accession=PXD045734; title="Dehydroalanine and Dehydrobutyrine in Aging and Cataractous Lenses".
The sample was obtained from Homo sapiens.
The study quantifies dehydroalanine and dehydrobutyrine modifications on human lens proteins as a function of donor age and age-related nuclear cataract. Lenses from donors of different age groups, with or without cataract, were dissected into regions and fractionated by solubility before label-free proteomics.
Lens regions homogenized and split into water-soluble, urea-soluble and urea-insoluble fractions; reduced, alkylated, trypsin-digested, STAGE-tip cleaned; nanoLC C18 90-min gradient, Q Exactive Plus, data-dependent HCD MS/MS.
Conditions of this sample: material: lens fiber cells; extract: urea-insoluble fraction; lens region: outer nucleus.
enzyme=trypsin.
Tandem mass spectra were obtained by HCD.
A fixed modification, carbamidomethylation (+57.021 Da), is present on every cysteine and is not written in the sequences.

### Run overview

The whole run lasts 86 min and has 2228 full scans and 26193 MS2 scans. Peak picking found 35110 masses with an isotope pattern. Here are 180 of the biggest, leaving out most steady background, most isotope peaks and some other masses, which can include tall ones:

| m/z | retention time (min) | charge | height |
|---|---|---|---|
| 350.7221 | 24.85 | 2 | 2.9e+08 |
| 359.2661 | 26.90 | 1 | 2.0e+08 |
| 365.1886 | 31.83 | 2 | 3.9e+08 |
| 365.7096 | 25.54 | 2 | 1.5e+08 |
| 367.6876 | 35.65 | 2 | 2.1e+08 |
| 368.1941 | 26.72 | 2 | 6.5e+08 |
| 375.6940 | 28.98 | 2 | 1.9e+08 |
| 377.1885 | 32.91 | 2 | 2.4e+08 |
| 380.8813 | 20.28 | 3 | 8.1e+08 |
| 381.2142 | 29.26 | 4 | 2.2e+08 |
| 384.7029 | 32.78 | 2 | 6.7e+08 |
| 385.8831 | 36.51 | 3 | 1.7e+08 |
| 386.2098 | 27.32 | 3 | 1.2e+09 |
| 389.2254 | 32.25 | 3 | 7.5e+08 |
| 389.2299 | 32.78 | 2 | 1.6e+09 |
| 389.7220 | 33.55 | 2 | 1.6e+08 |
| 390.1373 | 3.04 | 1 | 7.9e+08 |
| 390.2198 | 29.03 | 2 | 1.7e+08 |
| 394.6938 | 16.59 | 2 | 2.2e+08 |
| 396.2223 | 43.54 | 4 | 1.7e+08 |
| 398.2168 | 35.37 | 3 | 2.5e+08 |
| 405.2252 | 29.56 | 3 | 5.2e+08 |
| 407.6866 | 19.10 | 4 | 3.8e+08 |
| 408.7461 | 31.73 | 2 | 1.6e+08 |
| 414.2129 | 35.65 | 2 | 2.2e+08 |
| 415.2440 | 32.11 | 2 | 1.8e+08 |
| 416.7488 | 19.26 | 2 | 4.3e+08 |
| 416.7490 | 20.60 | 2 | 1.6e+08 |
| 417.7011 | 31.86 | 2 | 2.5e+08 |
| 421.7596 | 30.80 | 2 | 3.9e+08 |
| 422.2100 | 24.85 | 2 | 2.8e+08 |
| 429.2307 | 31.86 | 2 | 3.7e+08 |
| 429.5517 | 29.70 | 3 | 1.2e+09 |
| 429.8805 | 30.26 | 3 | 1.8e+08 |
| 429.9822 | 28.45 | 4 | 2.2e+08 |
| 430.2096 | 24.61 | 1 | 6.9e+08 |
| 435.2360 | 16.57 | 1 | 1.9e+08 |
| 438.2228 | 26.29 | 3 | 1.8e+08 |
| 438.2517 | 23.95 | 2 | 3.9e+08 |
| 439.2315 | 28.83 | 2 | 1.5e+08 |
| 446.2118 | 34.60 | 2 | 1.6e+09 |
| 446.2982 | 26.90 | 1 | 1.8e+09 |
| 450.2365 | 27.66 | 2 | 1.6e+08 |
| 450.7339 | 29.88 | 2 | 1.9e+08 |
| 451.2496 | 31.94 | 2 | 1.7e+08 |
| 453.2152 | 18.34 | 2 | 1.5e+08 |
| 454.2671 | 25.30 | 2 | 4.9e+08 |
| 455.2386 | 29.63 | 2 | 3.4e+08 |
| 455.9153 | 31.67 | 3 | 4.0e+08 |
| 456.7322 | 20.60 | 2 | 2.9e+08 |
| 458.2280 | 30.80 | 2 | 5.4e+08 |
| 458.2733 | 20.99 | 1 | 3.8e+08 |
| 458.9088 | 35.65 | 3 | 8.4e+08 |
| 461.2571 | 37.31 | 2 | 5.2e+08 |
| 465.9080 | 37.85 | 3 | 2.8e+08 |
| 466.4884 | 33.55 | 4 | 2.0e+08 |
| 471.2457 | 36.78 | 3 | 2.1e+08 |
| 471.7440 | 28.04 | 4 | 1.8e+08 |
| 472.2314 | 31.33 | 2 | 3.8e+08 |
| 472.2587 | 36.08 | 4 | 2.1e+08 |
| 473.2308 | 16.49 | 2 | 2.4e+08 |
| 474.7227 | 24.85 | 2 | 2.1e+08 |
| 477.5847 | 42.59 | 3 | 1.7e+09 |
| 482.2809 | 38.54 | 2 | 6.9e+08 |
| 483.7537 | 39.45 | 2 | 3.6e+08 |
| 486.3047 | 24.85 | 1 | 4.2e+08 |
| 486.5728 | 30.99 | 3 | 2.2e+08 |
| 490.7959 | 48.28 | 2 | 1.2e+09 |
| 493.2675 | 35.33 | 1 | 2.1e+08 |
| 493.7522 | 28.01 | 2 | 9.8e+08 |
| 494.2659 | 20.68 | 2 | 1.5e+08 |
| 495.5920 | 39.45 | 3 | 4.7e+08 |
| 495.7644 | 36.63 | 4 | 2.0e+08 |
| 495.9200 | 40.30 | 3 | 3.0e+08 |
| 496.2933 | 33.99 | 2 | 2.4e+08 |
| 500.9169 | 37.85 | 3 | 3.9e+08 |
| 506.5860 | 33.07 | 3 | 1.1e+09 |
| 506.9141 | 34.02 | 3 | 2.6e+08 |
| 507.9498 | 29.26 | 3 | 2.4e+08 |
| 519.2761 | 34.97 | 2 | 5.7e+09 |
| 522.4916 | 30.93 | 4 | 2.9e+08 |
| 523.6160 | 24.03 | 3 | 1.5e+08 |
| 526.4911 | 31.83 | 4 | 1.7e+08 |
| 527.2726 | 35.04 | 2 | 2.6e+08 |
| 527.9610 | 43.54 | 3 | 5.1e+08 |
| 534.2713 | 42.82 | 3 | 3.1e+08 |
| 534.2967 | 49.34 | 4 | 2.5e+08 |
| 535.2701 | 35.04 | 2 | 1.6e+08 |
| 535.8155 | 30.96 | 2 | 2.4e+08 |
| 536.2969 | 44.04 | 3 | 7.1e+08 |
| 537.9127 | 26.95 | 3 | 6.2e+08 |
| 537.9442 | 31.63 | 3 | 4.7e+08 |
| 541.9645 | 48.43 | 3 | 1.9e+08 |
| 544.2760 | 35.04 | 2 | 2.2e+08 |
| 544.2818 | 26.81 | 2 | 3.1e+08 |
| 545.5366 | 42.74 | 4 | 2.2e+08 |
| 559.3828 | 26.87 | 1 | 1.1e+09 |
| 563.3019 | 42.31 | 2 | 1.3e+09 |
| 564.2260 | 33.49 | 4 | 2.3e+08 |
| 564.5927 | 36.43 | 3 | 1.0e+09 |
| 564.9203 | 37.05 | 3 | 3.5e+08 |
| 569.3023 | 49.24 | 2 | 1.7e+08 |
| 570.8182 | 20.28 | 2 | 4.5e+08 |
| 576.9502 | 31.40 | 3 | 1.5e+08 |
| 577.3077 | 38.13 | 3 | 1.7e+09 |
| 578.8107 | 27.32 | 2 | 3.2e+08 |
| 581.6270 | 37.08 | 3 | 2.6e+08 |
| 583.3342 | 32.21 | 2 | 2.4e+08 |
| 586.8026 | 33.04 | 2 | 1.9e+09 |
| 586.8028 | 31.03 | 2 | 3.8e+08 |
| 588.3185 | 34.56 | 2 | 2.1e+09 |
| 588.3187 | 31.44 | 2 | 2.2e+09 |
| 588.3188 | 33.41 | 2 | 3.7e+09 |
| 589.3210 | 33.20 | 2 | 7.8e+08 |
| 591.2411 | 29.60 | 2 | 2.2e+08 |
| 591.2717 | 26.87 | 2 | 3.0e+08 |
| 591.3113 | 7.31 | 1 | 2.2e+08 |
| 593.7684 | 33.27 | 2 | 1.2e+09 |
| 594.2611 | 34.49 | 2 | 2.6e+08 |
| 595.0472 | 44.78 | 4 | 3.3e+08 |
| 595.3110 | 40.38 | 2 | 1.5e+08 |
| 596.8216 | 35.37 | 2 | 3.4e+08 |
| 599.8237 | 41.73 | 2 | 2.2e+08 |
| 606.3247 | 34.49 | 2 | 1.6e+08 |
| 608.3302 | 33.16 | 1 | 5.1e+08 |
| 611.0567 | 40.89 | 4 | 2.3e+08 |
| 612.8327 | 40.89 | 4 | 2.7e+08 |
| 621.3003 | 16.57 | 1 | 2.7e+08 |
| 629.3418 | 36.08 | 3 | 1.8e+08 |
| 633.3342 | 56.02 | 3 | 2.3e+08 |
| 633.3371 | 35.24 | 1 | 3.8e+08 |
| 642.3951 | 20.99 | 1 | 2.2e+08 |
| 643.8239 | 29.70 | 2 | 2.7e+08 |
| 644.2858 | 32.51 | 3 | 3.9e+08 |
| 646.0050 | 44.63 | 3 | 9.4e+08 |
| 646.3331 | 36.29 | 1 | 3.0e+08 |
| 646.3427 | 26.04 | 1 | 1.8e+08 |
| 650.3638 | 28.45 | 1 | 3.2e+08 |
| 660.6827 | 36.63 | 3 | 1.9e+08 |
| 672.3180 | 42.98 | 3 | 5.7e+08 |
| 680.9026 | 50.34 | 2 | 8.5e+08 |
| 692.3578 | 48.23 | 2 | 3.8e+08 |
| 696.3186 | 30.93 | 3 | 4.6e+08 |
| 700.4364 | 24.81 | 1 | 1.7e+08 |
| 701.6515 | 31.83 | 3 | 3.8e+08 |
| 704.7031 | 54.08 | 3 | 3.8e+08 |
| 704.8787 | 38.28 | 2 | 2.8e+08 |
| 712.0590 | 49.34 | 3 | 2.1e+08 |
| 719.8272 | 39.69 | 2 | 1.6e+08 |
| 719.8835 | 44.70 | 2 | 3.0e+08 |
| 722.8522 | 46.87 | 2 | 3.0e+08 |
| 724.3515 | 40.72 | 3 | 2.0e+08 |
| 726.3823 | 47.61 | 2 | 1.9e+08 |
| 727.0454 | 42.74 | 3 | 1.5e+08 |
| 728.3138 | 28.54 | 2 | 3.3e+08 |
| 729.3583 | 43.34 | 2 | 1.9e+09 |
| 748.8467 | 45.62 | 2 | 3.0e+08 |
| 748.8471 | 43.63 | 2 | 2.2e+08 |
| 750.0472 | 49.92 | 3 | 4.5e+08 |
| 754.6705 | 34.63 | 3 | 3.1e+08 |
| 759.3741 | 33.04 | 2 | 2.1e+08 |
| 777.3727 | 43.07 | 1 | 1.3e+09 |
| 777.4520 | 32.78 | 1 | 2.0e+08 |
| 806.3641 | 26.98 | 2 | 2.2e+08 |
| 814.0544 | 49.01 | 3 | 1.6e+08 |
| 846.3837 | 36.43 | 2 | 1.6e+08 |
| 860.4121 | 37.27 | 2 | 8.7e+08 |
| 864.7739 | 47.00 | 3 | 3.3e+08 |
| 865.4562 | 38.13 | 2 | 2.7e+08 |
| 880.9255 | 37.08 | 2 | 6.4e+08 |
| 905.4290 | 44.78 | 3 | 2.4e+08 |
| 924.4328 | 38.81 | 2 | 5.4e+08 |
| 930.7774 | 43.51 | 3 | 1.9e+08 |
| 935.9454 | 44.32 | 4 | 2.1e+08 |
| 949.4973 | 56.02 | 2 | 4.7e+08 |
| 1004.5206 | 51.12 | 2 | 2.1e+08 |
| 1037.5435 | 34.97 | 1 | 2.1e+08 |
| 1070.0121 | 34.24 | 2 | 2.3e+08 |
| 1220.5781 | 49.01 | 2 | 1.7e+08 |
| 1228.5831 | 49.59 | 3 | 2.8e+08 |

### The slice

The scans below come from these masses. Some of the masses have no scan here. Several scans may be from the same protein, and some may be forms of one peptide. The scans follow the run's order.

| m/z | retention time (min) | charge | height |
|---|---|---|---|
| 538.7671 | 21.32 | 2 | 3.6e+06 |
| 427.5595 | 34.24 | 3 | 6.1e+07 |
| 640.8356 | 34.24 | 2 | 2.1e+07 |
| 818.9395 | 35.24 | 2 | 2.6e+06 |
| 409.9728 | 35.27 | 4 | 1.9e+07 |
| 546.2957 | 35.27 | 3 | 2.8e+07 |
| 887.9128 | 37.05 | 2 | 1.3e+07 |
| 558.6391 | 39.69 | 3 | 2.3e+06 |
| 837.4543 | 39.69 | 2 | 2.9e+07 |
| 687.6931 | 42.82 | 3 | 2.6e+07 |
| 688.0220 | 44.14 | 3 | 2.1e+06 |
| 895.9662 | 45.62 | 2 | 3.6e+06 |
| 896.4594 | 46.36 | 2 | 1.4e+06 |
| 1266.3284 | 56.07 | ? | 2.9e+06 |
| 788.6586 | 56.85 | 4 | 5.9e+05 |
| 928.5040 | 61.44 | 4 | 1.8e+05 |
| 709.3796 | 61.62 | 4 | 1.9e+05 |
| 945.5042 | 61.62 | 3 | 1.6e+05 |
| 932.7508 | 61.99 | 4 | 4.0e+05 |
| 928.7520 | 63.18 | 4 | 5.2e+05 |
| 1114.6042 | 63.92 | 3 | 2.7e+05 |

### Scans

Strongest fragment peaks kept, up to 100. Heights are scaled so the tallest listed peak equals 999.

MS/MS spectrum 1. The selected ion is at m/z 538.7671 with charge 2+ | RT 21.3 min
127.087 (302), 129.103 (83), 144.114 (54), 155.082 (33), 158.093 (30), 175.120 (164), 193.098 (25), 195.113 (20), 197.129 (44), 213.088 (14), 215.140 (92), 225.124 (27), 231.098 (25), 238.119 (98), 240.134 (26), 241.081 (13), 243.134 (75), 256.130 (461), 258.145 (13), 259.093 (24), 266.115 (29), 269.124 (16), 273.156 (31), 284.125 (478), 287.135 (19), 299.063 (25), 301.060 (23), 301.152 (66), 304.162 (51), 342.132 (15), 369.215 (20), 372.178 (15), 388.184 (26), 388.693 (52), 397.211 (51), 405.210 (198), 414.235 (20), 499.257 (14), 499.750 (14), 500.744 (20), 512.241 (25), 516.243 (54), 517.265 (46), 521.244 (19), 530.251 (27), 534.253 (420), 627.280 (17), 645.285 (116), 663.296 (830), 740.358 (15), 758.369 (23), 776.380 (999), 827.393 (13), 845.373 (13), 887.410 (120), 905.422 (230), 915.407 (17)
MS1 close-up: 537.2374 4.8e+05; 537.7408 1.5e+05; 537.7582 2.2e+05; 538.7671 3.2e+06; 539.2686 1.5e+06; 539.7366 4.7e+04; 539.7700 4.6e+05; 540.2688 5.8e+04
Match: K(carb)EIEETER
Est. probability: 85%
Could also be: (carb)-KEIEETER (5%)
Positional isomers that this scan does not fully resolve.
Fragment ions for the leading candidate:
144.114 → a1
158.093 → y1-NH3
175.120 → y1
213.088 → internal ET-H2O
215.140 → internal EI-CO
225.124 → internal EI-H2O
231.098 → internal ET
241.081 → internal EE-H2O
243.134 → internal EI
259.093 → internal EE
273.156 → a2
284.125 → b2-NH3
287.135 → y2-NH3
301.152 → b2
304.162 → y2
372.178 → internal EIE
388.184 → y3-NH3
388.693 → y6++
397.211 → b3-NH3
405.210 → y3
414.235 → b3
516.243 → y4-H2O
530.251 → prec-NH3++
534.253 → y4
645.285 → y5-H2O
663.296 → y5
758.369 → y6-H2O
776.380 → y6
887.410 → y7-H2O
905.422 → y7

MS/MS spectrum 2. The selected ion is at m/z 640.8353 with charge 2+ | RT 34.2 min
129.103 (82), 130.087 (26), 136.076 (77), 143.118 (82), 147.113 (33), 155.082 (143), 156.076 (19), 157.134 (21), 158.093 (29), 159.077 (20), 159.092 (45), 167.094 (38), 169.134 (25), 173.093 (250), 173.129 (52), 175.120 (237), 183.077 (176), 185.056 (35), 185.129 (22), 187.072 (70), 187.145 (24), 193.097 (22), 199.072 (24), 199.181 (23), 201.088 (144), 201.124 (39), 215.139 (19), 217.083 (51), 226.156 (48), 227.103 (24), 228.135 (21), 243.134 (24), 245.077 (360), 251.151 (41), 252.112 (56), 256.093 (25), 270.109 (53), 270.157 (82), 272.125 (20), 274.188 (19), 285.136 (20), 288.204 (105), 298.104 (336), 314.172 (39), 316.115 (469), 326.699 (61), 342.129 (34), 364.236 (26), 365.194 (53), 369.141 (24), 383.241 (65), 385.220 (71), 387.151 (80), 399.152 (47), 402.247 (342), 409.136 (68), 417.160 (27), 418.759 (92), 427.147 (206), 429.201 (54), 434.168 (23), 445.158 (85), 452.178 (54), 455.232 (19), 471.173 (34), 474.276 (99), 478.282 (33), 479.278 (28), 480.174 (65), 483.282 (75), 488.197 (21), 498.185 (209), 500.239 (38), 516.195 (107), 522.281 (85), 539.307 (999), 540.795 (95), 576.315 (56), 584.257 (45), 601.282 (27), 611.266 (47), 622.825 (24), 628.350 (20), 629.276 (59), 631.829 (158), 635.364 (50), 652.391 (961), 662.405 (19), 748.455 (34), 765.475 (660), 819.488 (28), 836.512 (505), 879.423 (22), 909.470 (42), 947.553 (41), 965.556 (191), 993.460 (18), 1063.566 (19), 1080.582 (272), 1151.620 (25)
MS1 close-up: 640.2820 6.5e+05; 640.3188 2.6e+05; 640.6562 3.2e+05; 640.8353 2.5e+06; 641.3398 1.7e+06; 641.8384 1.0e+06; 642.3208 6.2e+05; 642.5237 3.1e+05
Match: EADEALLHNLR
Est. probability: 99%
Fragment ions:
157.134 → internal AL-CO
158.093 → y1-NH3
159.077 → internal AD-CO
173.093 → a2
175.120 → y1
183.077 → b2-H2O
185.129 → internal AL
187.072 → internal AD
201.088 → b2
217.083 → internal DE-CO
228.135 → internal NL
245.077 → internal DE
251.151 → internal LH
252.112 → internal HN
288.204 → y2
298.104 → b3-H2O
314.172 → internal EAL
316.115 → b3
326.699 → y5++
364.236 → internal LLH
365.194 → internal LHN
383.241 → y6++
385.220 → y3-NH3
387.151 → internal ADEA
402.247 → y3
417.160 → a4
418.759 → y7++
427.147 → b4-H2O
429.201 → internal DEAL
445.158 → b4
474.276 → y8-H2O++
478.282 → internal LLHN
483.282 → y8++
488.197 → a5
498.185 → b5-H2O
516.195 → b5
522.281 → y4-NH3
539.307 → y4
540.795 → y9++
576.315 → y10++
601.282 → a6
611.266 → b6-H2O
629.276 → b6
631.829 → prec-H2O++
635.364 → y5-NH3
652.391 → y5
748.455 → y6-NH3
765.475 → y6
819.488 → y7-NH3
836.512 → y7
879.423 → b8
947.553 → y8-H2O
965.556 → y8
993.460 → b9
1080.582 → y9
1151.620 → y10

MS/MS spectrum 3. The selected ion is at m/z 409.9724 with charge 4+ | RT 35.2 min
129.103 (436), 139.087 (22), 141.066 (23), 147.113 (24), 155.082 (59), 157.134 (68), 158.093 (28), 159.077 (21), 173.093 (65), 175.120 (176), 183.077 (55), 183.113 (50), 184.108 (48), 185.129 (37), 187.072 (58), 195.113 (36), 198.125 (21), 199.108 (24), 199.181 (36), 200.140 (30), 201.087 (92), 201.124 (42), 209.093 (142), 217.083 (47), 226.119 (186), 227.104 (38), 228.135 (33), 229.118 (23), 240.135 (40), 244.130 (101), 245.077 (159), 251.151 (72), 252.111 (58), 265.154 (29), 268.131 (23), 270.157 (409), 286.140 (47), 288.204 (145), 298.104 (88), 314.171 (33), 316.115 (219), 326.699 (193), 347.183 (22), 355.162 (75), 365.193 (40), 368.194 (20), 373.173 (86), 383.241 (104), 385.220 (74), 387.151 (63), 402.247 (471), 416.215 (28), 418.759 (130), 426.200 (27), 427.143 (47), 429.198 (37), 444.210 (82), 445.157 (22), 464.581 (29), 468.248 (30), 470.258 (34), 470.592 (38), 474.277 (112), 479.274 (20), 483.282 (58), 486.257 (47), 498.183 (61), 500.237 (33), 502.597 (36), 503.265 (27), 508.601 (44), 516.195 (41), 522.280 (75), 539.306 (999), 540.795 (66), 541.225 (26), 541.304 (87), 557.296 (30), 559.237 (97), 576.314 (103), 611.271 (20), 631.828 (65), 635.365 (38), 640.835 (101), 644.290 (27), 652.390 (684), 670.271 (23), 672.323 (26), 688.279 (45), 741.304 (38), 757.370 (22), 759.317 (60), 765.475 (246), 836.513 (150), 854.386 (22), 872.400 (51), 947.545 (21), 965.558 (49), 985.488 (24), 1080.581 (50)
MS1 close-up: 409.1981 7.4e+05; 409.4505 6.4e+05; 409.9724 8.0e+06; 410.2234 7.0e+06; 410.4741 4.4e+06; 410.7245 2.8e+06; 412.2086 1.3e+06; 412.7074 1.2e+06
Compared with scan 2, this peptide measures about 356.20 Da heavier. Recurring here: that scan's y6++, y7, y7++, y8, y8++, y9, y9++ and y10++. Shifted by that mass: that scan's b2 to 557.296 (b5 here), b3 to 672.323 (b6 here), b5 to 872.400 (b8 here), b6 to 985.488 (b9 here).
Match: LN(deam)KEADEALLHNLR
Est. probability: 98%
Fragment ions:
157.134 → internal AL-CO
158.093 → y1-NH3
159.077 → internal AD-CO
173.093 → internal EA-CO
175.120 → y1
183.077 → internal EA-H2O
185.129 → internal AL
187.072 → internal AD
200.140 → internal NL-CO
201.087 → internal EA
201.124 → a2
217.083 → internal DE-CO
228.135 → internal NL
229.118 → b2
244.130 → internal N(deam)K
245.077 → internal DE
251.151 → internal LH
252.111 → internal HN
270.157 → y4++
288.204 → y2
298.104 → internal EAD-H2O
314.171 → internal EAL
316.115 → internal EAD
326.699 → y5++
355.162 → internal N(deam)KE-H2O
365.193 → internal LHN
373.173 → internal N(deam)KE
383.241 → y6++
385.220 → y3-NH3
387.151 → internal ADEA
402.247 → y3
418.759 → y7++
429.198 → internal DEAL
444.210 → internal N(deam)KEA
445.157 → internal EADE
468.248 → b4-H2O
470.258 → y12+++
470.592 → y12+++ M+1
474.277 → y8-H2O++
483.282 → y8++
486.257 → b4
508.601 → y13+++
522.280 → y4-NH3
539.306 → y4
540.795 → y9++
557.296 → b5
576.314 → y10++
631.828 → y11-H2O++
635.365 → y5-NH3
640.835 → y11++
652.390 → y5
672.323 → b6
765.475 → y6
836.513 → y7
854.386 → b8-H2O
872.400 → b8
947.545 → y8-H2O
965.558 → y8
985.488 → b9
1080.581 → y9

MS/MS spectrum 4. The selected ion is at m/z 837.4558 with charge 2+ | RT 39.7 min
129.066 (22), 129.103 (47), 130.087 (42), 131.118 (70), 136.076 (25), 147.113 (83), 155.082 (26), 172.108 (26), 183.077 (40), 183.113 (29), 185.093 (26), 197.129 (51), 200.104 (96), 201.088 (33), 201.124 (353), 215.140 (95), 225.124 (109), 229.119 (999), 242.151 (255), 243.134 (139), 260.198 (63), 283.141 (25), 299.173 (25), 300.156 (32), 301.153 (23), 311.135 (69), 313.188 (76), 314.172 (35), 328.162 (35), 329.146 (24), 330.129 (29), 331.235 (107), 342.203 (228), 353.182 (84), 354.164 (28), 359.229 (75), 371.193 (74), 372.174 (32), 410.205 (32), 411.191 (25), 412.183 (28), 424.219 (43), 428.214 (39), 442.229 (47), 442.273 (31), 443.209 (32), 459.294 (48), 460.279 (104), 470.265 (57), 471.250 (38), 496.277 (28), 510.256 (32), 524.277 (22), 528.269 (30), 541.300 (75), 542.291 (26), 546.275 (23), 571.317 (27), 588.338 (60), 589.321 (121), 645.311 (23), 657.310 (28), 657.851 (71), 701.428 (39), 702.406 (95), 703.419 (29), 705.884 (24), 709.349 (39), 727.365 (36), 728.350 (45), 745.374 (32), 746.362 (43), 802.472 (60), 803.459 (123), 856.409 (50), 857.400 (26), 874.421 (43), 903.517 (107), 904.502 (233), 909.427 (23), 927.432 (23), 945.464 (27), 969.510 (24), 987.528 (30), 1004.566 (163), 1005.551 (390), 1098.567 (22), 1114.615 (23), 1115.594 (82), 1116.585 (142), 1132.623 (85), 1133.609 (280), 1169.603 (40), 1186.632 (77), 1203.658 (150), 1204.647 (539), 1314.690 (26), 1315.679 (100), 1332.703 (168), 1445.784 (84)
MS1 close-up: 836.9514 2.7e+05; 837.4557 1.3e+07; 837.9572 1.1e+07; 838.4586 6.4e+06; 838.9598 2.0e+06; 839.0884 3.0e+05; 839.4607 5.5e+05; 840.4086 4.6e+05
Match: VELQAQTTTLEQ(deam)AIK
Est. probability: 98%
Fragment ions:
129.103 → y1-H2O
130.087 → y1-NH3
147.113 → y1
172.108 → internal QA-CO
197.129 → internal TL-H2O
200.104 → internal QA
201.088 → internal Q(deam)A
201.124 → a2
215.140 → internal TL
225.124 → internal EL-H2O
229.119 → b2
242.151 → internal LQ
243.134 → internal EL
260.198 → y2
283.141 → internal AQT-H2O
301.153 → internal AQT
313.188 → internal LQA
314.172 → internal Q(deam)AI
328.162 → internal QAQ
330.129 → internal EQ(deam)A
331.235 → y3
342.203 → b3
353.182 → internal ELQ-H2O
371.193 → internal ELQ
442.229 → internal ELQA
460.279 → y4
470.265 → b4
524.277 → b5-NH3
541.300 → b5
571.317 → y5-H2O
589.321 → y5
657.851 → y12-H2O++
702.406 → y6
803.459 → y7
904.502 → y8
1005.551 → y9
1115.594 → y10-H2O
1116.585 → y10-NH3
1133.609 → y10
1186.632 → y11-H2O
1204.647 → y11
1314.690 → y12-H2O
1315.679 → y12-NH3
1332.703 → y12
1445.784 → y13

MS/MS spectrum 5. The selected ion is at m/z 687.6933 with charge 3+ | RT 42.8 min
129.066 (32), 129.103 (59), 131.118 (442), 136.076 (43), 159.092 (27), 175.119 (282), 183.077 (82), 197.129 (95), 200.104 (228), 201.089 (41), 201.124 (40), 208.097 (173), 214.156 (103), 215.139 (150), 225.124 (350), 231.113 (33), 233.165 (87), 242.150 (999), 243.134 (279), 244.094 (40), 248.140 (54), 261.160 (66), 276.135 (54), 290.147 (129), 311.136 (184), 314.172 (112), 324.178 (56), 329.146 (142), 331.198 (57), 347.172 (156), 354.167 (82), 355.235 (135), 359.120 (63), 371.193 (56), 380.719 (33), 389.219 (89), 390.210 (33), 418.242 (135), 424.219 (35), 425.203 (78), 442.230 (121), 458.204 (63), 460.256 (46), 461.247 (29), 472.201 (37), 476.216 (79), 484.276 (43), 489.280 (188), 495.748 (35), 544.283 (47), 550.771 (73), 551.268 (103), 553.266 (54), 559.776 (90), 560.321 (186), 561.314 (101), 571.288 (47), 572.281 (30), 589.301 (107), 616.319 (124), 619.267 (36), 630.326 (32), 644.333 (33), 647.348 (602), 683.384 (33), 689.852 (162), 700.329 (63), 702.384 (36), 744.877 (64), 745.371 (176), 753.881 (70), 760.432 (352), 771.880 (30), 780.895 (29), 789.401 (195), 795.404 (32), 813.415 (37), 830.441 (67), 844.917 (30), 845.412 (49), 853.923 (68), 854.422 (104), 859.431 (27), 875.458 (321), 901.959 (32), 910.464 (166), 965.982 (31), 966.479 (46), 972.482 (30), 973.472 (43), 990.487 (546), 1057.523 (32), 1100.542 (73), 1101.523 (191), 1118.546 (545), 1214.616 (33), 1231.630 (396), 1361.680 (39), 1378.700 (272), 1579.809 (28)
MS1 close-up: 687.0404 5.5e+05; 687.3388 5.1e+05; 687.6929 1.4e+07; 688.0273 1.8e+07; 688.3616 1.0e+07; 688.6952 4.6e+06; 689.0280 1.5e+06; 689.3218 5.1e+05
Match: LQLEAQFLQDDISAAKDR
Est. probability: 99%
Fragment ions:
175.119 → y1
183.077 → internal EA-H2O
200.104 → internal AQ
201.089 → internal EA
201.124 → internal IS
214.156 → a2
215.139 → internal LE-CO
225.124 → b2-NH3
233.165 → internal FL-CO
242.150 → b2
243.134 → internal LE
244.094 → internal QD
248.140 → internal QF-CO
261.160 → internal FL
276.135 → internal QF
290.147 → y2
311.136 → internal EAQ-H2O
314.172 → internal LEA
324.178 → y6++
329.146 → internal EAQ
347.172 → internal AQF
355.235 → b3
359.120 → internal QDD
371.193 → internal QLE
380.719 → y7++
389.219 → internal QFL
418.242 → y3
442.230 → internal QLEA
460.256 → internal AQFL
472.201 → internal LQDD
476.216 → internal EAQF
484.276 → b4
489.280 → y4
495.748 → y9++
550.771 → y10-H2O++
551.268 → y10-NH3++
559.776 → y10++
560.321 → y5
616.319 → y11++
630.326 → y6-NH3
647.348 → y6
689.852 → y12++
744.877 → y13-H2O++
745.371 → y13-NH3++
753.881 → y13++
760.432 → y7
780.895 → y14-NH3++
789.401 → y14++
813.415 → b7-NH3
830.441 → b7
844.917 → y15-H2O++
845.412 → y15-NH3++
853.923 → y15++
854.422 → y15++ M+1
875.458 → y8
901.959 → y16-NH3++
910.464 → y16++
965.982 → y17-NH3++
966.479 → y17-NH3++ M+1
972.482 → y9-H2O
990.487 → y9
1100.542 → y10-H2O
1101.523 → y10-NH3
1118.546 → y10
1231.630 → y11
1361.680 → y12-NH3
1378.700 → y12

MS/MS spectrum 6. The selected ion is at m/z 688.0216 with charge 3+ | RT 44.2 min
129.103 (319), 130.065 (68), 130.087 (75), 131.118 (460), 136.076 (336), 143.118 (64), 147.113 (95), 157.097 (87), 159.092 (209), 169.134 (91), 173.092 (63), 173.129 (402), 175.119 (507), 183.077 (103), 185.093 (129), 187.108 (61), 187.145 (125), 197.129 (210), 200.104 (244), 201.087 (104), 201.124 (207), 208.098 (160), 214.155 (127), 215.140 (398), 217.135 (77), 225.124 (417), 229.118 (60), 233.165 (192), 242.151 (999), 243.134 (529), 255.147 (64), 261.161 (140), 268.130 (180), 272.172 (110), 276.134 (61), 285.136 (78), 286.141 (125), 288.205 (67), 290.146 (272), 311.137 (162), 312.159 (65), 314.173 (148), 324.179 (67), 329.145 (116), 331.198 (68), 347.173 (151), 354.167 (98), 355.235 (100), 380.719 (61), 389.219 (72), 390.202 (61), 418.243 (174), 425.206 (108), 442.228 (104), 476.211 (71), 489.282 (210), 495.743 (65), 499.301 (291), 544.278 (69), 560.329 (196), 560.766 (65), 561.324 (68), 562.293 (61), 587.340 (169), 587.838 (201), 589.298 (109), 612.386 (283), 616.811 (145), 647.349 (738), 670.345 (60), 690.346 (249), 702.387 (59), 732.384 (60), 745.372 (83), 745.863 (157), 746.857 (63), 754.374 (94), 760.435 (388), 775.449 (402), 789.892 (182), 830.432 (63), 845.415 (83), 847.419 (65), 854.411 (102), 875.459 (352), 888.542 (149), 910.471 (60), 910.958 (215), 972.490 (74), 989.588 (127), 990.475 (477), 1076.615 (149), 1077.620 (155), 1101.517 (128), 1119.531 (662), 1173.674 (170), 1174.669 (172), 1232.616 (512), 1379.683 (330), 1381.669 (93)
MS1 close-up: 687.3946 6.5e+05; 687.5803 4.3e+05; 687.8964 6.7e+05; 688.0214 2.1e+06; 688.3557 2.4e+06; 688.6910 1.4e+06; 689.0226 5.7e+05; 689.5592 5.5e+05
Against scan 5, the neutral mass is about 0.98 Da heavier. Shared peaks include scan 5's y3, y4, y6, y6++, y7, y7++, y8 and y9++. Moved by the same mass, divided by the ion's charge: that scan's y10 to 1119.531, y11 to 1232.616, y11++ to 616.811, y12 to 1379.683, y12++ to 690.346.
Match: LQLEAQFLQ(deam)DDISAAKDR
Est. probability: 99%
Fragment ions:
173.092 → internal EA-CO
173.129 → internal IS-CO
175.119 → y1
183.077 → internal EA-H2O
200.104 → internal AQ
201.087 → internal EA
201.124 → internal IS
214.155 → a2
215.140 → internal LE-CO
225.124 → b2-NH3
229.118 → internal DI
233.165 → internal FL-CO
242.151 → b2
243.134 → internal LE
261.161 → internal FL
276.134 → internal QF
290.146 → y2
311.137 → internal EAQ-H2O
314.173 → internal LEA
324.179 → y6++
329.145 → internal EAQ
347.173 → internal AQF
355.235 → b3
380.719 → y7++
389.219 → internal QFL
390.202 → internal FLQ(deam)
418.243 → y3
442.228 → internal QLEA
476.211 → internal EAQF
489.282 → y4
495.743 → y9++
616.811 → y11++
647.349 → y6
690.346 → y12++
745.372 → y13-H2O++
745.863 → y13-NH3++
754.374 → y13++
760.435 → y7
789.892 → y14++
845.415 → y15-H2O++
854.411 → y15++
875.459 → y8
910.958 → y16++
1101.517 → y10-H2O
1119.531 → y10
1232.616 → y11
1379.683 → y12

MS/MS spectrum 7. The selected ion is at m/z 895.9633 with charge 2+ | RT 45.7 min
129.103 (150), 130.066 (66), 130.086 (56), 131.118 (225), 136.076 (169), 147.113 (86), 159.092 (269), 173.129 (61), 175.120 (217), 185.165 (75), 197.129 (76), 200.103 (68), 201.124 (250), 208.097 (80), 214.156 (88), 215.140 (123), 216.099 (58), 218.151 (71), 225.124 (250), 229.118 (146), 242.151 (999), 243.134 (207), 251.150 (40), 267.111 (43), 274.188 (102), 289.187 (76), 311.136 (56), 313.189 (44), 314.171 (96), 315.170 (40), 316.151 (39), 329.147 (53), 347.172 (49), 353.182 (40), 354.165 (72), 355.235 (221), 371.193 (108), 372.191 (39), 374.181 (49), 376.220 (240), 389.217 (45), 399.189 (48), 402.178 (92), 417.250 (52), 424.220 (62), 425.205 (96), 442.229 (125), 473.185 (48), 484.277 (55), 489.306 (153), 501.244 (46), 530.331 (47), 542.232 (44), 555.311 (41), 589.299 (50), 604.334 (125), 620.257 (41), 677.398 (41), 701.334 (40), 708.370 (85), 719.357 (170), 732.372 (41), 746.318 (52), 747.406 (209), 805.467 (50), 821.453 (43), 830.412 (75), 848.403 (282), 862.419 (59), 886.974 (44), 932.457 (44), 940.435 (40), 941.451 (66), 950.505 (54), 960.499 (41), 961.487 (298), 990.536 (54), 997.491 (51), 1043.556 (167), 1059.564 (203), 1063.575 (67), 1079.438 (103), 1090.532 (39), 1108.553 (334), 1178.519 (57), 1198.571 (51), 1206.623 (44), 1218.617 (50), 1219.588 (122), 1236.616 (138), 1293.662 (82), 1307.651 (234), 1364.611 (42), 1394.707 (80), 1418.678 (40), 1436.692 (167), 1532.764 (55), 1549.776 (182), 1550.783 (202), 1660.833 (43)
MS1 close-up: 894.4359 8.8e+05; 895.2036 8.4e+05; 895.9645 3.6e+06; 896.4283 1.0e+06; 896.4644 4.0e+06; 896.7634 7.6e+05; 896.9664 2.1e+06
Against scan 6, the neutral mass is about 271.13 Da lighter. Recurring here: that scan's b2 and b3. Shifted by that mass: scan 6's y3 to 147.113 (y1 here), y4 to 218.151 (y2 here), y6 to 376.220 (y4 here), y7 to 489.306 (y5 here), y8 to 604.334 (y6 here).
Match: LQLEAQFLQ(deam)DDISAAK
Est. probability: 99%
Fragment ions:
129.103 → y1-H2O
130.086 → y1-NH3
147.113 → y1
200.103 → internal AQ
201.124 → y2-NH3
214.156 → a2
215.140 → internal LE-CO
218.151 → y2
225.124 → b2-NH3
229.118 → internal DI
242.151 → b2
243.134 → internal LE
289.187 → y3
311.136 → internal EAQ-H2O
314.171 → internal LEA
316.151 → internal DIS
329.147 → internal EAQ
347.172 → internal AQF
353.182 → internal QLE-H2O
355.235 → b3
371.193 → internal QLE
376.220 → y4
389.217 → internal QFL
442.229 → internal QLEA
473.185 → internal LQ(deam)DD
484.277 → b4
489.306 → y5
555.311 → b5
604.334 → y6
719.357 → y7
830.412 → y15-H2O++
848.403 → y8
961.487 → y9
1108.553 → y10
1219.588 → y11-NH3
1236.616 → y11
1307.651 → y12
1418.678 → y13-H2O
1436.692 → y13
1532.764 → y14-NH3
1549.776 → y14
1550.783 → y14 M+1

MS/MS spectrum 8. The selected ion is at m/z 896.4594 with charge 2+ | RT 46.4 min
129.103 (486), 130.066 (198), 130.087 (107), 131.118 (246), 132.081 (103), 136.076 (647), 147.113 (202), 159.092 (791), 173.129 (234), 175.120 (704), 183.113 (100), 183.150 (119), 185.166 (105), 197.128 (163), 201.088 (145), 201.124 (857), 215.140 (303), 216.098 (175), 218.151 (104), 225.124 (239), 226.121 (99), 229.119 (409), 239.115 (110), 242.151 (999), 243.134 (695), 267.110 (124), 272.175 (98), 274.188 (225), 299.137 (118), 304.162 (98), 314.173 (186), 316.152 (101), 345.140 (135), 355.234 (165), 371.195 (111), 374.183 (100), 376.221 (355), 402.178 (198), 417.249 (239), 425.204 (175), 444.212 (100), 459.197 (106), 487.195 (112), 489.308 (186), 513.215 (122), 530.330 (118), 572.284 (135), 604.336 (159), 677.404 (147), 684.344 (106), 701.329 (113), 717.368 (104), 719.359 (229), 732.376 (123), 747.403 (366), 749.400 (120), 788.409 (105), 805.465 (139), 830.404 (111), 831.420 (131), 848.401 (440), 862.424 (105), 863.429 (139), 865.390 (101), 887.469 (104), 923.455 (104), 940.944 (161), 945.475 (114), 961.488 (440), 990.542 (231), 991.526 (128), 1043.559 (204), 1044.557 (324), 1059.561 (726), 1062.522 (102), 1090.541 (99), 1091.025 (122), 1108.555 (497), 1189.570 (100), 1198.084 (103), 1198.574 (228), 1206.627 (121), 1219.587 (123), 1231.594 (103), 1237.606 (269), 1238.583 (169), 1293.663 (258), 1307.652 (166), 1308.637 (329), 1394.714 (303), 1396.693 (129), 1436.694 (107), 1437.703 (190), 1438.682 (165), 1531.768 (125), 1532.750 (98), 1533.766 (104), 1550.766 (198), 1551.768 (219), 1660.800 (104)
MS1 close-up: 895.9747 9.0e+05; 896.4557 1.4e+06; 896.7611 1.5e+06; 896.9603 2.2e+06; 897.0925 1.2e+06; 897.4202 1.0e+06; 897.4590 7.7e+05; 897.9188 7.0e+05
Relative to scan 7, the neutral mass is about 0.99 Da heavier. Recurring here: that scan's y2, y4, y5, y6, y7, y8, y9 and y10. Moved by the same mass: that scan's y11 to 1237.606, y12 to 1308.637, y14 to 1550.766.
Match: LQLEAQ(deam)FLQ(deam)DDISAAK
Est. probability: 99%
Fragment ions:
129.103 → y1-H2O
130.087 → y1-NH3
147.113 → y1
201.124 → y2-NH3
218.151 → y2
225.124 → b2-NH3
242.151 → b2
314.173 → internal LEA
316.152 → internal DIS
355.234 → b3
371.195 → internal QLE
376.221 → y4
489.308 → y5
604.336 → y6
719.359 → y7
831.420 → b7
848.401 → y8
961.488 → y9
1090.541 → y10-H2O
1108.555 → y10
1219.587 → y11-H2O
1237.606 → y11
1308.637 → y12
1532.750 → y14-H2O
1533.766 → y14-H2O M+1
1550.766 → y14
1551.768 → y14 M+1
1660.800 → y15-H2O

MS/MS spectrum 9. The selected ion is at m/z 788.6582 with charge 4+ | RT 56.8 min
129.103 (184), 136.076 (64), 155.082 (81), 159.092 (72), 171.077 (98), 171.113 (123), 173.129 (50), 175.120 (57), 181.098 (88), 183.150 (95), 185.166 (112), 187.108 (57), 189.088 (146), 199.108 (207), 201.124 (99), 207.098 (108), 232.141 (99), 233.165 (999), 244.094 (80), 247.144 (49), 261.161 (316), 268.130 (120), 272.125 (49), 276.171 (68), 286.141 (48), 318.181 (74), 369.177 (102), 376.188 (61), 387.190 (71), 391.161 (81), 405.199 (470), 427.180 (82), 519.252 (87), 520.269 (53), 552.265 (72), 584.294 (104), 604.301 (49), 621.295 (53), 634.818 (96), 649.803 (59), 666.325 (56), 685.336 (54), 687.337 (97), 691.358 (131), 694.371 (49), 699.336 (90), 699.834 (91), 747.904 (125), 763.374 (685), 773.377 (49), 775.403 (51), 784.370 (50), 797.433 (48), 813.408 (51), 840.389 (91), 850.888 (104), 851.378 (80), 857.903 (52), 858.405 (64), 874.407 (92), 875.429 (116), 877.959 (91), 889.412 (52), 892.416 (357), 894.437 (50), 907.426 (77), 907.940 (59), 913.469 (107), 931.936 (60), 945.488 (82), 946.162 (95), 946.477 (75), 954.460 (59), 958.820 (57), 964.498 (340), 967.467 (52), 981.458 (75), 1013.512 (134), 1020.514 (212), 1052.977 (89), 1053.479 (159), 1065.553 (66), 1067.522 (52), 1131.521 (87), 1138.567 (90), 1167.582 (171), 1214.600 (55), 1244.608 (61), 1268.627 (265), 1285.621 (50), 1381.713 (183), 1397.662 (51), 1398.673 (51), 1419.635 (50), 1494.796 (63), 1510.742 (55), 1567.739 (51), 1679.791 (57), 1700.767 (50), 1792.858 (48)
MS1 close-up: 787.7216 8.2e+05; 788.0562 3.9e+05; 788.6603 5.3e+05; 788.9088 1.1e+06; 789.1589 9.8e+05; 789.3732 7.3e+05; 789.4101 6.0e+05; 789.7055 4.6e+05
Match: IFGPIWNRDN(deam)IACVILTFKEPFGTEGR
Est. probability: 55%
Could also be: IFGPIWN(deam)RDNIACVILTFKEPFGTEGR (40%)
Positional isomers that this scan does not fully resolve.
Fragment ions for the leading candidate:
155.082 → internal GP
159.092 → imm W
175.120 → y1
181.098 → y3++
232.141 → y2
233.165 → a2
261.161 → b2
276.171 → internal FK
318.181 → b3
519.252 → y5
584.294 → y10++
634.818 → y11++
666.325 → y6
691.358 → y12++
747.904 → y13++
763.374 → y7
775.403 → y20+++
797.433 → y14++
813.408 → y21+++
874.407 → y8-H2O
875.429 → y22+++
892.416 → y8
945.488 → y24+++
964.498 → y25+++
1013.512 → y26+++
1020.514 → y9
1167.582 → y10
1214.600 → b10
1268.627 → y11
1381.713 → y12
1494.796 → y13

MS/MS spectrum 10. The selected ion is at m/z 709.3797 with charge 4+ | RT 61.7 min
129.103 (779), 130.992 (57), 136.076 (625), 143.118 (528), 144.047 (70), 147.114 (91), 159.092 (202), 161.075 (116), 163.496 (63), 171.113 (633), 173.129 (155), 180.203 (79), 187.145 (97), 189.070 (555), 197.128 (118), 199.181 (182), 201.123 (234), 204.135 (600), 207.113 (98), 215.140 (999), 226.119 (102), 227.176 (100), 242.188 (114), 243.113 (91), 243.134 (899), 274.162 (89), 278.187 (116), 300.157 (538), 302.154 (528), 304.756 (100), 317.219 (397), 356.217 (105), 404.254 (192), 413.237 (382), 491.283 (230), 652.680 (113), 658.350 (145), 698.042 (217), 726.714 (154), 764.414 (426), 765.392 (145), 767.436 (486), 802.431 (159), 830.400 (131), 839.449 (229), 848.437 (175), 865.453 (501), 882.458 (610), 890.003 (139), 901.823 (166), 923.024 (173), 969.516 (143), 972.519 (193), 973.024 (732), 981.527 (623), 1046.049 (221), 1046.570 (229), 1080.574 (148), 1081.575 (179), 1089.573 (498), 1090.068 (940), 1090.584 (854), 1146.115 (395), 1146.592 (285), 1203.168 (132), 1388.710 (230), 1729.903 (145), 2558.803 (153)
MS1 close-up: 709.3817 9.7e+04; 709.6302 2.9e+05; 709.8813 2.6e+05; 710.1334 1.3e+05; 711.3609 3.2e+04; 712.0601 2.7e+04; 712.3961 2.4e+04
Match: MGIEILSFTIKDVYDKVDYLSSLGK
Est. probability: 99%
Fragment ions:
129.103 → y1-H2O
136.076 → imm Y
147.114 → y1
161.075 → a2
189.070 → b2
204.135 → y2
274.162 → a3
300.157 → internal GIE
302.154 → b3
317.219 → y3
356.217 → internal IEI
404.254 → y4
491.283 → y5
726.714 → y19+++
764.414 → y20+++
767.436 → y7
865.453 → y15++
882.458 → y8
901.823 → y24+++
972.519 → y17++
981.527 → y9
1046.049 → y18++
1080.574 → y19-H2O++
1089.573 → y19++
1090.068 → y19++ M+1
1146.115 → y20++
1729.903 → y15

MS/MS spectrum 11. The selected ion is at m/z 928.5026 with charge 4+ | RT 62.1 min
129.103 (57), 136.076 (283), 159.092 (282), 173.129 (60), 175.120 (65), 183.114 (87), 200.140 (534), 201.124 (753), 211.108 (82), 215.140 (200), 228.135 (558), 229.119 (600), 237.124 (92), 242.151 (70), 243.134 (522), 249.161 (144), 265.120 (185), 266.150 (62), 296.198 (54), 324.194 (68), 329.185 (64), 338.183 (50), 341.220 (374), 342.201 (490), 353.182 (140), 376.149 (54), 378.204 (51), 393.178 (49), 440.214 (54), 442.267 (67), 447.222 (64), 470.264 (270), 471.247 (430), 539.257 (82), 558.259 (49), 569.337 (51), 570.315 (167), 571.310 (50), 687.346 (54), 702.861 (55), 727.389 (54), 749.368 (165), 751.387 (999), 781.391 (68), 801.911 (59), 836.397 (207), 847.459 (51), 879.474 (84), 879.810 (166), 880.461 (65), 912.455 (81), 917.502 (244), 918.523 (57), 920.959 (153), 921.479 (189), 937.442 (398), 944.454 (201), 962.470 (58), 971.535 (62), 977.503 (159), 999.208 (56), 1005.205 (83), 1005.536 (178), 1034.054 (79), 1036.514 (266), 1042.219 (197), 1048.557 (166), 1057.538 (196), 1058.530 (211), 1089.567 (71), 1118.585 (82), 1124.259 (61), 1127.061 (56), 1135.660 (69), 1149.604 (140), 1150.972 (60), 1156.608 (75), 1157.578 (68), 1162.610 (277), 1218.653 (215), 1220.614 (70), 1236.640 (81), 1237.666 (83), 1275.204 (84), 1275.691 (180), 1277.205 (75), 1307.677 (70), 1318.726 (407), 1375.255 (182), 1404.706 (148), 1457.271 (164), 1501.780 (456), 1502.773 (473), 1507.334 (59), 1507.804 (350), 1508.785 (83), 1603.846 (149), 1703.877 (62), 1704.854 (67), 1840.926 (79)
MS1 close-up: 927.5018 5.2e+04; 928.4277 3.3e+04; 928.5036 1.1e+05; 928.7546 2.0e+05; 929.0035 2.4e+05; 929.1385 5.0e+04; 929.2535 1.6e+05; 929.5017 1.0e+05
Match: NLLEVQ(deam)TYISILQQIIHTTPPASIVTSGMREEK
Est. probability: 30%
Could also be: N(deam)LLEVQTYISILQQIIHTTPPASIVTSGMREEK (25%); another sequence or form (45%)
Positional isomers that this scan does not fully resolve.
Fragment ions for the leading candidate:
129.103 → y1-H2O
136.076 → imm Y
173.129 → internal IS-CO
183.114 → internal IS-H2O
200.140 → a2
201.124 → internal IS
211.108 → b2-NH3
215.140 → internal LE-CO
228.135 → b2
229.119 → internal EV
237.124 → internal TY-CO
242.151 → internal LQ
243.134 → internal LE
265.120 → internal TY
266.150 → internal PPA
324.194 → b3-NH3
341.220 → b3
342.201 → internal LEV
353.182 → internal PPAS
378.204 → internal TYI
442.267 → a4
470.264 → b4
471.247 → internal LEVQ(deam)
569.337 → b5
702.861 → y13++
749.368 → y6
751.387 → y14++
801.911 → y15++
836.397 → y7
879.474 → y24+++
879.810 → y24+++ M+1
912.455 → y17-NH3++
920.959 → y17++
937.442 → y8
944.454 → b8-H2O
962.470 → b8
971.535 → y26+++
977.503 → y18++
1005.205 → y27+++
1005.536 → y27+++ M+1
1034.054 → y19++
1036.514 → y9
1057.538 → b9-H2O
1058.530 → b9-NH3
1089.567 → y20-NH3++
1124.259 → y30+++
1149.604 → y10
1162.610 → b10
1218.653 → y22++
1236.640 → y11
1237.666 → prec+++
1275.204 → y23++
1275.691 → b11
1307.677 → y12
1318.726 → y24++
1375.255 → y25++
1404.706 → y13
1501.780 → y14
1502.773 → y14 M+1
1507.334 → y27++
1703.877 → y16
1840.926 → y17

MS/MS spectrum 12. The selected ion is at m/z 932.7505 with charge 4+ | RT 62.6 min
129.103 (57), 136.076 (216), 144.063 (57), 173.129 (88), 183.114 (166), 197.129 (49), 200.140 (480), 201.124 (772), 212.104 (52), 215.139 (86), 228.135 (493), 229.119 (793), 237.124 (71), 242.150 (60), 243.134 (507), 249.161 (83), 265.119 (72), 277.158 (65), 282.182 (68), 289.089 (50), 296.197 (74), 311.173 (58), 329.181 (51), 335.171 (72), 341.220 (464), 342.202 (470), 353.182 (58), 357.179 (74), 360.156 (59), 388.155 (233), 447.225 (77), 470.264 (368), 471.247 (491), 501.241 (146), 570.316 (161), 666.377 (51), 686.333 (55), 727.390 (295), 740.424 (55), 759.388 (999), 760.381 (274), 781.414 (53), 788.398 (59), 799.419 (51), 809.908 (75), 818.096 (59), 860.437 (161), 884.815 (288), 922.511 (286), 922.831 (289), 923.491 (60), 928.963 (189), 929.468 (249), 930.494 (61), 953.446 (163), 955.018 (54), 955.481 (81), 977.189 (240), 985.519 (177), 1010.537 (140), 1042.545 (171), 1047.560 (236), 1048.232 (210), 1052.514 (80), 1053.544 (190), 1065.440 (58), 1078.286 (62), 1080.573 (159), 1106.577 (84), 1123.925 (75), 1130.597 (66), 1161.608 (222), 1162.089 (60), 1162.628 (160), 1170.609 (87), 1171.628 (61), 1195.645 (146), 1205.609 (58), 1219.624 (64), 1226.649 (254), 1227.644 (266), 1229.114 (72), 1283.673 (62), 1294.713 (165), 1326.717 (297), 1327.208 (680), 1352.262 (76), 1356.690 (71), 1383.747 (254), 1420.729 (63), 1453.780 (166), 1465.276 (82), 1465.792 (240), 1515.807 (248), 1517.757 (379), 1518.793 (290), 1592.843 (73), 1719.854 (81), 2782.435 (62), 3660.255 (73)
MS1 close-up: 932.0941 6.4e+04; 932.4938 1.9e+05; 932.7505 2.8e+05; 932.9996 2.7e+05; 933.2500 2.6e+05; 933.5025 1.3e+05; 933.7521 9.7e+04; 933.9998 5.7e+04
Match: N(deam)LLEVQTYISILQQ(deam)IIHTTPPASIVTSGM(ox)REEK
Est. probability: 40%
Could also be: NLLEVQTYISILQQ(deam)IIHTTPPASIVTSGM(ox)REEK with an M+1 precursor (35%); N(deam)LLEVQTYISILQ(deam)QIIHTTPPASIVTSGM(ox)REEK (5%); another sequence or form (20%)
Fragment ions for the leading candidate:
129.103 → y1-H2O
136.076 → imm Y
200.140 → internal VQ-CO
201.124 → a2
215.139 → internal LE-CO
228.135 → internal VQ
229.119 → b2
237.124 → internal TY-CO
242.150 → internal LQ
243.134 → internal LE
249.161 → internal YI-CO
265.119 → internal TY
277.158 → internal YI
311.173 → internal VQT-H2O
329.181 → internal VQT
342.202 → b3
353.182 → internal PPAS
357.179 → internal EVQ
470.264 → internal LEVQ
471.247 → b4
570.316 → b5
727.390 → y14-CH4SO++
759.388 → y14++
781.414 → b7-H2O
788.398 → y7-CH4SO
799.419 → b7
809.908 → y15++
860.437 → y16++
922.831 → y25+++
928.963 → y17++
929.468 → y17++ M+1
953.446 → y8
977.189 → y26+++
985.519 → y18++
1052.514 → y9
1053.544 → y28+++
1106.577 → y20++
1161.608 → y21-H2O++
1162.089 → y21-NH3++
1170.609 → y21++
1283.673 → y23++
1327.208 → y24++
1383.747 → y25++
1420.729 → y13
1465.276 → y26++
1515.807 → y27++
1517.757 → y14
1719.854 → y16

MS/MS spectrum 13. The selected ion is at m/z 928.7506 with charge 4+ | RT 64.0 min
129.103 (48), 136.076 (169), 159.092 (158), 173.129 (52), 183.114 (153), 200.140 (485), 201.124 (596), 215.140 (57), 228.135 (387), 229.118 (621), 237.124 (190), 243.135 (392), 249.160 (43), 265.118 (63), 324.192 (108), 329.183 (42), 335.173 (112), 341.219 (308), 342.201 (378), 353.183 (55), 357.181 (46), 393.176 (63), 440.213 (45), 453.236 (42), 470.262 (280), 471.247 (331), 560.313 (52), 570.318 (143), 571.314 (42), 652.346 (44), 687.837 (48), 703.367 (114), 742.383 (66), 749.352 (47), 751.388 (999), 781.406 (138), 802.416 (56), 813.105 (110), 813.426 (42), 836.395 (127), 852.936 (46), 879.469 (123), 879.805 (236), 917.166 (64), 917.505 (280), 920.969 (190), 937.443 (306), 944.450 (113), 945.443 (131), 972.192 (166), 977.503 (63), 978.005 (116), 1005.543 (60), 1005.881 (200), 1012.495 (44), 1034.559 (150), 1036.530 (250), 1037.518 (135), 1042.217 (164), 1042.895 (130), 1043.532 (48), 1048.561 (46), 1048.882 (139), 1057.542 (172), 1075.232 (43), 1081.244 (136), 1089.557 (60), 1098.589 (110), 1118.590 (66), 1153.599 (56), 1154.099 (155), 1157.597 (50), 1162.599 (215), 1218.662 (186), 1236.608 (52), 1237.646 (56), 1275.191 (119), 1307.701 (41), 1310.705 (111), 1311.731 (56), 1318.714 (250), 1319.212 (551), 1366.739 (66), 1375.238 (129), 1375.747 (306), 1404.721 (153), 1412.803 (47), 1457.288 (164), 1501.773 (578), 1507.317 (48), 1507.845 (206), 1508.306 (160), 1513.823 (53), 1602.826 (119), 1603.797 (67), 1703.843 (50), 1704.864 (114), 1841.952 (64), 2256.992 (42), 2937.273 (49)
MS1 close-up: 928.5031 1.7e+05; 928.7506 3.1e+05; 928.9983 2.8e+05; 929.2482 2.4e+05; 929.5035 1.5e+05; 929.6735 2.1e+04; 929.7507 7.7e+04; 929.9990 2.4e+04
Match: N(deam)LLEVQTYISILQQIIHTTPPASIVTSGMREEK with an M+1 precursor
Est. probability: 90%
Fragment ions:
129.103 → y1-H2O
136.076 → imm Y
200.140 → internal VQ-CO
201.124 → a2
215.140 → internal LE-CO
228.135 → internal VQ
229.118 → b2
237.124 → internal TY-CO
243.135 → internal LE
265.118 → internal TY
324.192 → b3-H2O
329.183 → internal VQT
342.201 → b3
353.183 → internal PPAS
393.176 → internal QTY
453.236 → b4-H2O
470.262 → internal LEVQ
471.247 → b4
570.318 → b5
742.383 → y14-H2O++
749.352 → y6
751.388 → y14++
781.406 → b7-H2O
836.395 → y7
879.469 → y24+++
879.805 → y24+++ M+1
917.166 → y25+++
917.505 → y25+++ M+1
920.969 → y17++
937.443 → y8
945.443 → b8-NH3
977.503 → y18++
978.005 → y18++ M+1
1036.530 → y9
1057.542 → b9-H2O
1089.557 → y20-NH3++
1153.599 → y21-NH3++
1154.099 → y21-NH3++ M+1
1162.599 → b10
1218.662 → y22++
1236.608 → y11
1275.191 → y23++
1318.714 → y24++
1319.212 → y24++ M+1
1366.739 → y25-NH3++
1375.238 → y25++
1375.747 → y25++ M+1
1404.721 → y13
1501.773 → y14
1507.317 → y27++
1602.826 → y15
1703.843 → y16

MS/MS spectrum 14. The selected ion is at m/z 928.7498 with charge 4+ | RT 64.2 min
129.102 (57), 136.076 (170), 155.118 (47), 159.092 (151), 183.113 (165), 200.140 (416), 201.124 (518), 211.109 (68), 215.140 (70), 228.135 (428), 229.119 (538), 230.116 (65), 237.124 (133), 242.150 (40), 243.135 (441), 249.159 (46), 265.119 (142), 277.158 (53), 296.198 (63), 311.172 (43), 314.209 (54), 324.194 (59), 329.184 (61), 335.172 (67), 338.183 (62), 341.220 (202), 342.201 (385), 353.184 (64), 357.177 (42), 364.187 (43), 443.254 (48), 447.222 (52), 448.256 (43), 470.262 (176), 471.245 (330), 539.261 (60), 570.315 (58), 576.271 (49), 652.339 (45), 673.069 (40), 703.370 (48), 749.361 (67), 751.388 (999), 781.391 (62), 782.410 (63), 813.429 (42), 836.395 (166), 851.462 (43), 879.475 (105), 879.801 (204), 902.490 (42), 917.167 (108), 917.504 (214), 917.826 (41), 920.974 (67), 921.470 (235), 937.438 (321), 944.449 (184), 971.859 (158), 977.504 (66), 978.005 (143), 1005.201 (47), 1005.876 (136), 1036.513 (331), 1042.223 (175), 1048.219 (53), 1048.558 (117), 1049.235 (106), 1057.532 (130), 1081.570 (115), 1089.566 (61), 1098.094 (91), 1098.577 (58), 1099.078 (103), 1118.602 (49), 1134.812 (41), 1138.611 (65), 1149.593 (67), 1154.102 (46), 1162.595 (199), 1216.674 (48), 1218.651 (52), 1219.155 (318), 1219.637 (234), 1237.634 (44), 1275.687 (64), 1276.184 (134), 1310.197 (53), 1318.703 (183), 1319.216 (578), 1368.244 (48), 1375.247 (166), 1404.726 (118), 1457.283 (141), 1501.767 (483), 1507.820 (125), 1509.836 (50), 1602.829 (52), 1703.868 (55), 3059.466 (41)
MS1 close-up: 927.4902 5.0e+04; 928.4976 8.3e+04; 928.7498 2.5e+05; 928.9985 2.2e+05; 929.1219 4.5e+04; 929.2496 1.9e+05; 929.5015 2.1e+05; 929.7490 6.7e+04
Match: NLLEVQTYISILQ(deam)QIIHTTPPASIVTSGMREEK with an M+1 precursor
Est. probability: 50%
Could also be: N(deam)LLEVQTYISILQQIIHTTPPASIVTSGMREEK with an M+1 precursor (35%); another sequence or form (15%)
Fragment ions for the leading candidate:
129.102 → y1-H2O
136.076 → imm Y
183.113 → internal IS-H2O
200.140 → a2
201.124 → internal IS
211.109 → b2-NH3
215.140 → internal LE-CO
228.135 → b2
229.119 → internal EV
230.116 → internal QT
237.124 → internal TY-CO
242.150 → internal QI
243.135 → internal LE
249.159 → internal YI-CO
265.119 → internal TY
277.158 → internal YI
296.198 → internal ISI-H2O
311.172 → internal VQT-H2O
314.209 → internal ISI
324.194 → b3-NH3
329.184 → internal VQT
341.220 → b3
342.201 → internal LEV
353.184 → internal PPAS
357.177 → internal EVQ
364.187 → internal YIS
443.254 → internal SILQ(deam)
470.262 → b4
749.361 → y6
751.388 → y14++
836.395 → y7
879.801 → y24+++
917.504 → y25+++
920.974 → y17++
921.470 → y17++ M+1
937.438 → y8
971.859 → y26+++
977.504 → y18++
978.005 → y18++ M+1
1036.513 → y9
1048.219 → y28+++
1048.558 → y28+++ M+1
1089.566 → y20-NH3++
1098.094 → y20++
1149.593 → y10
1154.102 → y21-NH3++
1162.595 → y21++
1219.155 → y22++
1275.687 → y23++
1276.184 → y23++ M+1
1310.197 → y24-H2O++
1319.216 → y24++
1404.726 → y13
1457.283 → y26++
1501.767 → y14
1507.820 → y27++
1602.829 → y15
1703.868 → y16

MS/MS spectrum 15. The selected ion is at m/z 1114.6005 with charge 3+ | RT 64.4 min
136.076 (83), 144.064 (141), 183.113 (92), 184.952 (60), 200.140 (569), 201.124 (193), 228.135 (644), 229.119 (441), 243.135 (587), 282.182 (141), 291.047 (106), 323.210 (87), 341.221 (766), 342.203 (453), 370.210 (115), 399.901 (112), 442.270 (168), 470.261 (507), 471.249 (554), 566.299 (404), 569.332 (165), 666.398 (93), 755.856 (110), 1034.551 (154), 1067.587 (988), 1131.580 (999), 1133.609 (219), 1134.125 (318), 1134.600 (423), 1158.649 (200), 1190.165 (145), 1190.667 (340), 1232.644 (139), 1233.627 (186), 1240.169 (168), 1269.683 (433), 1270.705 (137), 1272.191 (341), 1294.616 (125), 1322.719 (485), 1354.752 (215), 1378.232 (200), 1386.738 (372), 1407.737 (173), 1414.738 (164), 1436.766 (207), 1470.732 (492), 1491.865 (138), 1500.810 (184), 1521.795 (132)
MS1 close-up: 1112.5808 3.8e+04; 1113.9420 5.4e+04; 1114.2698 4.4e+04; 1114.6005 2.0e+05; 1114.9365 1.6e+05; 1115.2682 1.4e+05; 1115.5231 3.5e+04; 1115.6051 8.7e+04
Match: NLLEVQTYISILQ(deam)QIIHTTPPASIVTSGM(ox)R with an M+1 precursor
Est. probability: 85%
Could also be: another sequence or form (15%)
Fragment ions:
136.076 → imm Y
183.113 → internal IS-H2O
200.140 → a2
201.124 → internal IS
228.135 → b2
229.119 → internal EV
243.135 → internal LE
323.210 → b3-H2O
341.221 → b3
342.203 → internal LEV
442.270 → a4
470.261 → b4
566.299 → y11++
569.332 → b5
1034.551 → y10
1067.587 → y11-CH4SO
1131.580 → y11
1134.125 → y21++
1190.667 → y22++
1232.644 → y12
1269.683 → y13-CH4SO
1272.191 → y23++
1322.719 → y24++
1354.752 → y25-CH4SO++
1378.232 → y25-NH3++
1386.738 → y25++
1470.732 → y14
1500.810 → y27++

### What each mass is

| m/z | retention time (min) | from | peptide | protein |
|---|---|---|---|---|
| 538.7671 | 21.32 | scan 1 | K(carb)EIEETER (site uncertain) | BFSP1 |
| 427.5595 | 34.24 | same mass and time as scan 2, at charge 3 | EADEALLHNLR | BFSP1 |
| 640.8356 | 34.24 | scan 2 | EADEALLHNLR | BFSP1 |
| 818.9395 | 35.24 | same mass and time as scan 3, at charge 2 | LN(deam)KEADEALLHNLR | BFSP1 |
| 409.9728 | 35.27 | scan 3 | LN(deam)KEADEALLHNLR | BFSP1 |
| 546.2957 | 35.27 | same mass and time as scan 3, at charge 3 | LN(deam)KEADEALLHNLR | BFSP1 |
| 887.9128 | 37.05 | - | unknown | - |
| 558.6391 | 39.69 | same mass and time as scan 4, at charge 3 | VELQAQTTTLEQ(deam)AIK | BFSP1 |
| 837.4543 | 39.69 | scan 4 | VELQAQTTTLEQ(deam)AIK | BFSP1 |
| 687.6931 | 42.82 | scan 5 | LQLEAQFLQDDISAAKDR | BFSP1 |
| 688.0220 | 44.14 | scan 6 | LQLEAQFLQ(deam)DDISAAKDR | BFSP1 |
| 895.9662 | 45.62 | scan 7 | LQLEAQFLQ(deam)DDISAAK | BFSP1 |
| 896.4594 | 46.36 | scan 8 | LQLEAQ(deam)FLQ(deam)DDISAAK | BFSP1 |
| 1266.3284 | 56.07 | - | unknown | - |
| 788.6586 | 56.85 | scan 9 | IFGPIWNRDN(deam)IACVILTFKEPFGTEGR (site uncertain) | G6PD |
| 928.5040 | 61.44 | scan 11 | NLLEVQ(deam)TYISILQQIIHTTPPASIVTSGMREEK (only a guess) | BFSP1, if the peptide is right |
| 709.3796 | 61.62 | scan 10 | MGIEILSFTIKDVYDKVDYLSSLGK | FLOT2 |
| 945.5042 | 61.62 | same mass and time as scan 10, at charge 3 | MGIEILSFTIKDVYDKVDYLSSLGK | FLOT2 |
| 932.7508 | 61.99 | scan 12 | N(deam)LLEVQTYISILQQ(deam)IIHTTPPASIVTSGM(ox)REEK (only a guess) | BFSP1, if the peptide is right |
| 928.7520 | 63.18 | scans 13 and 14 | N(deam)LLEVQTYISILQQIIHTTPPASIVTSGMREEK with an M+1 precursor | BFSP1 |
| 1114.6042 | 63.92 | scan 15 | NLLEVQTYISILQ(deam)QIIHTTPPASIVTSGM(ox)R with an M+1 precursor | BFSP1 |

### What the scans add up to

- Scans 1, 2, 3, 4, 5, 6, 7, 8, 13, 14 and 15: 8 peptides of Filensin (BFSP1, Q12934). These scans cover residues 144-175, 179-211, 240-254 and 276-283 of its 665 residues. Scans 11 and 12 may belong here too.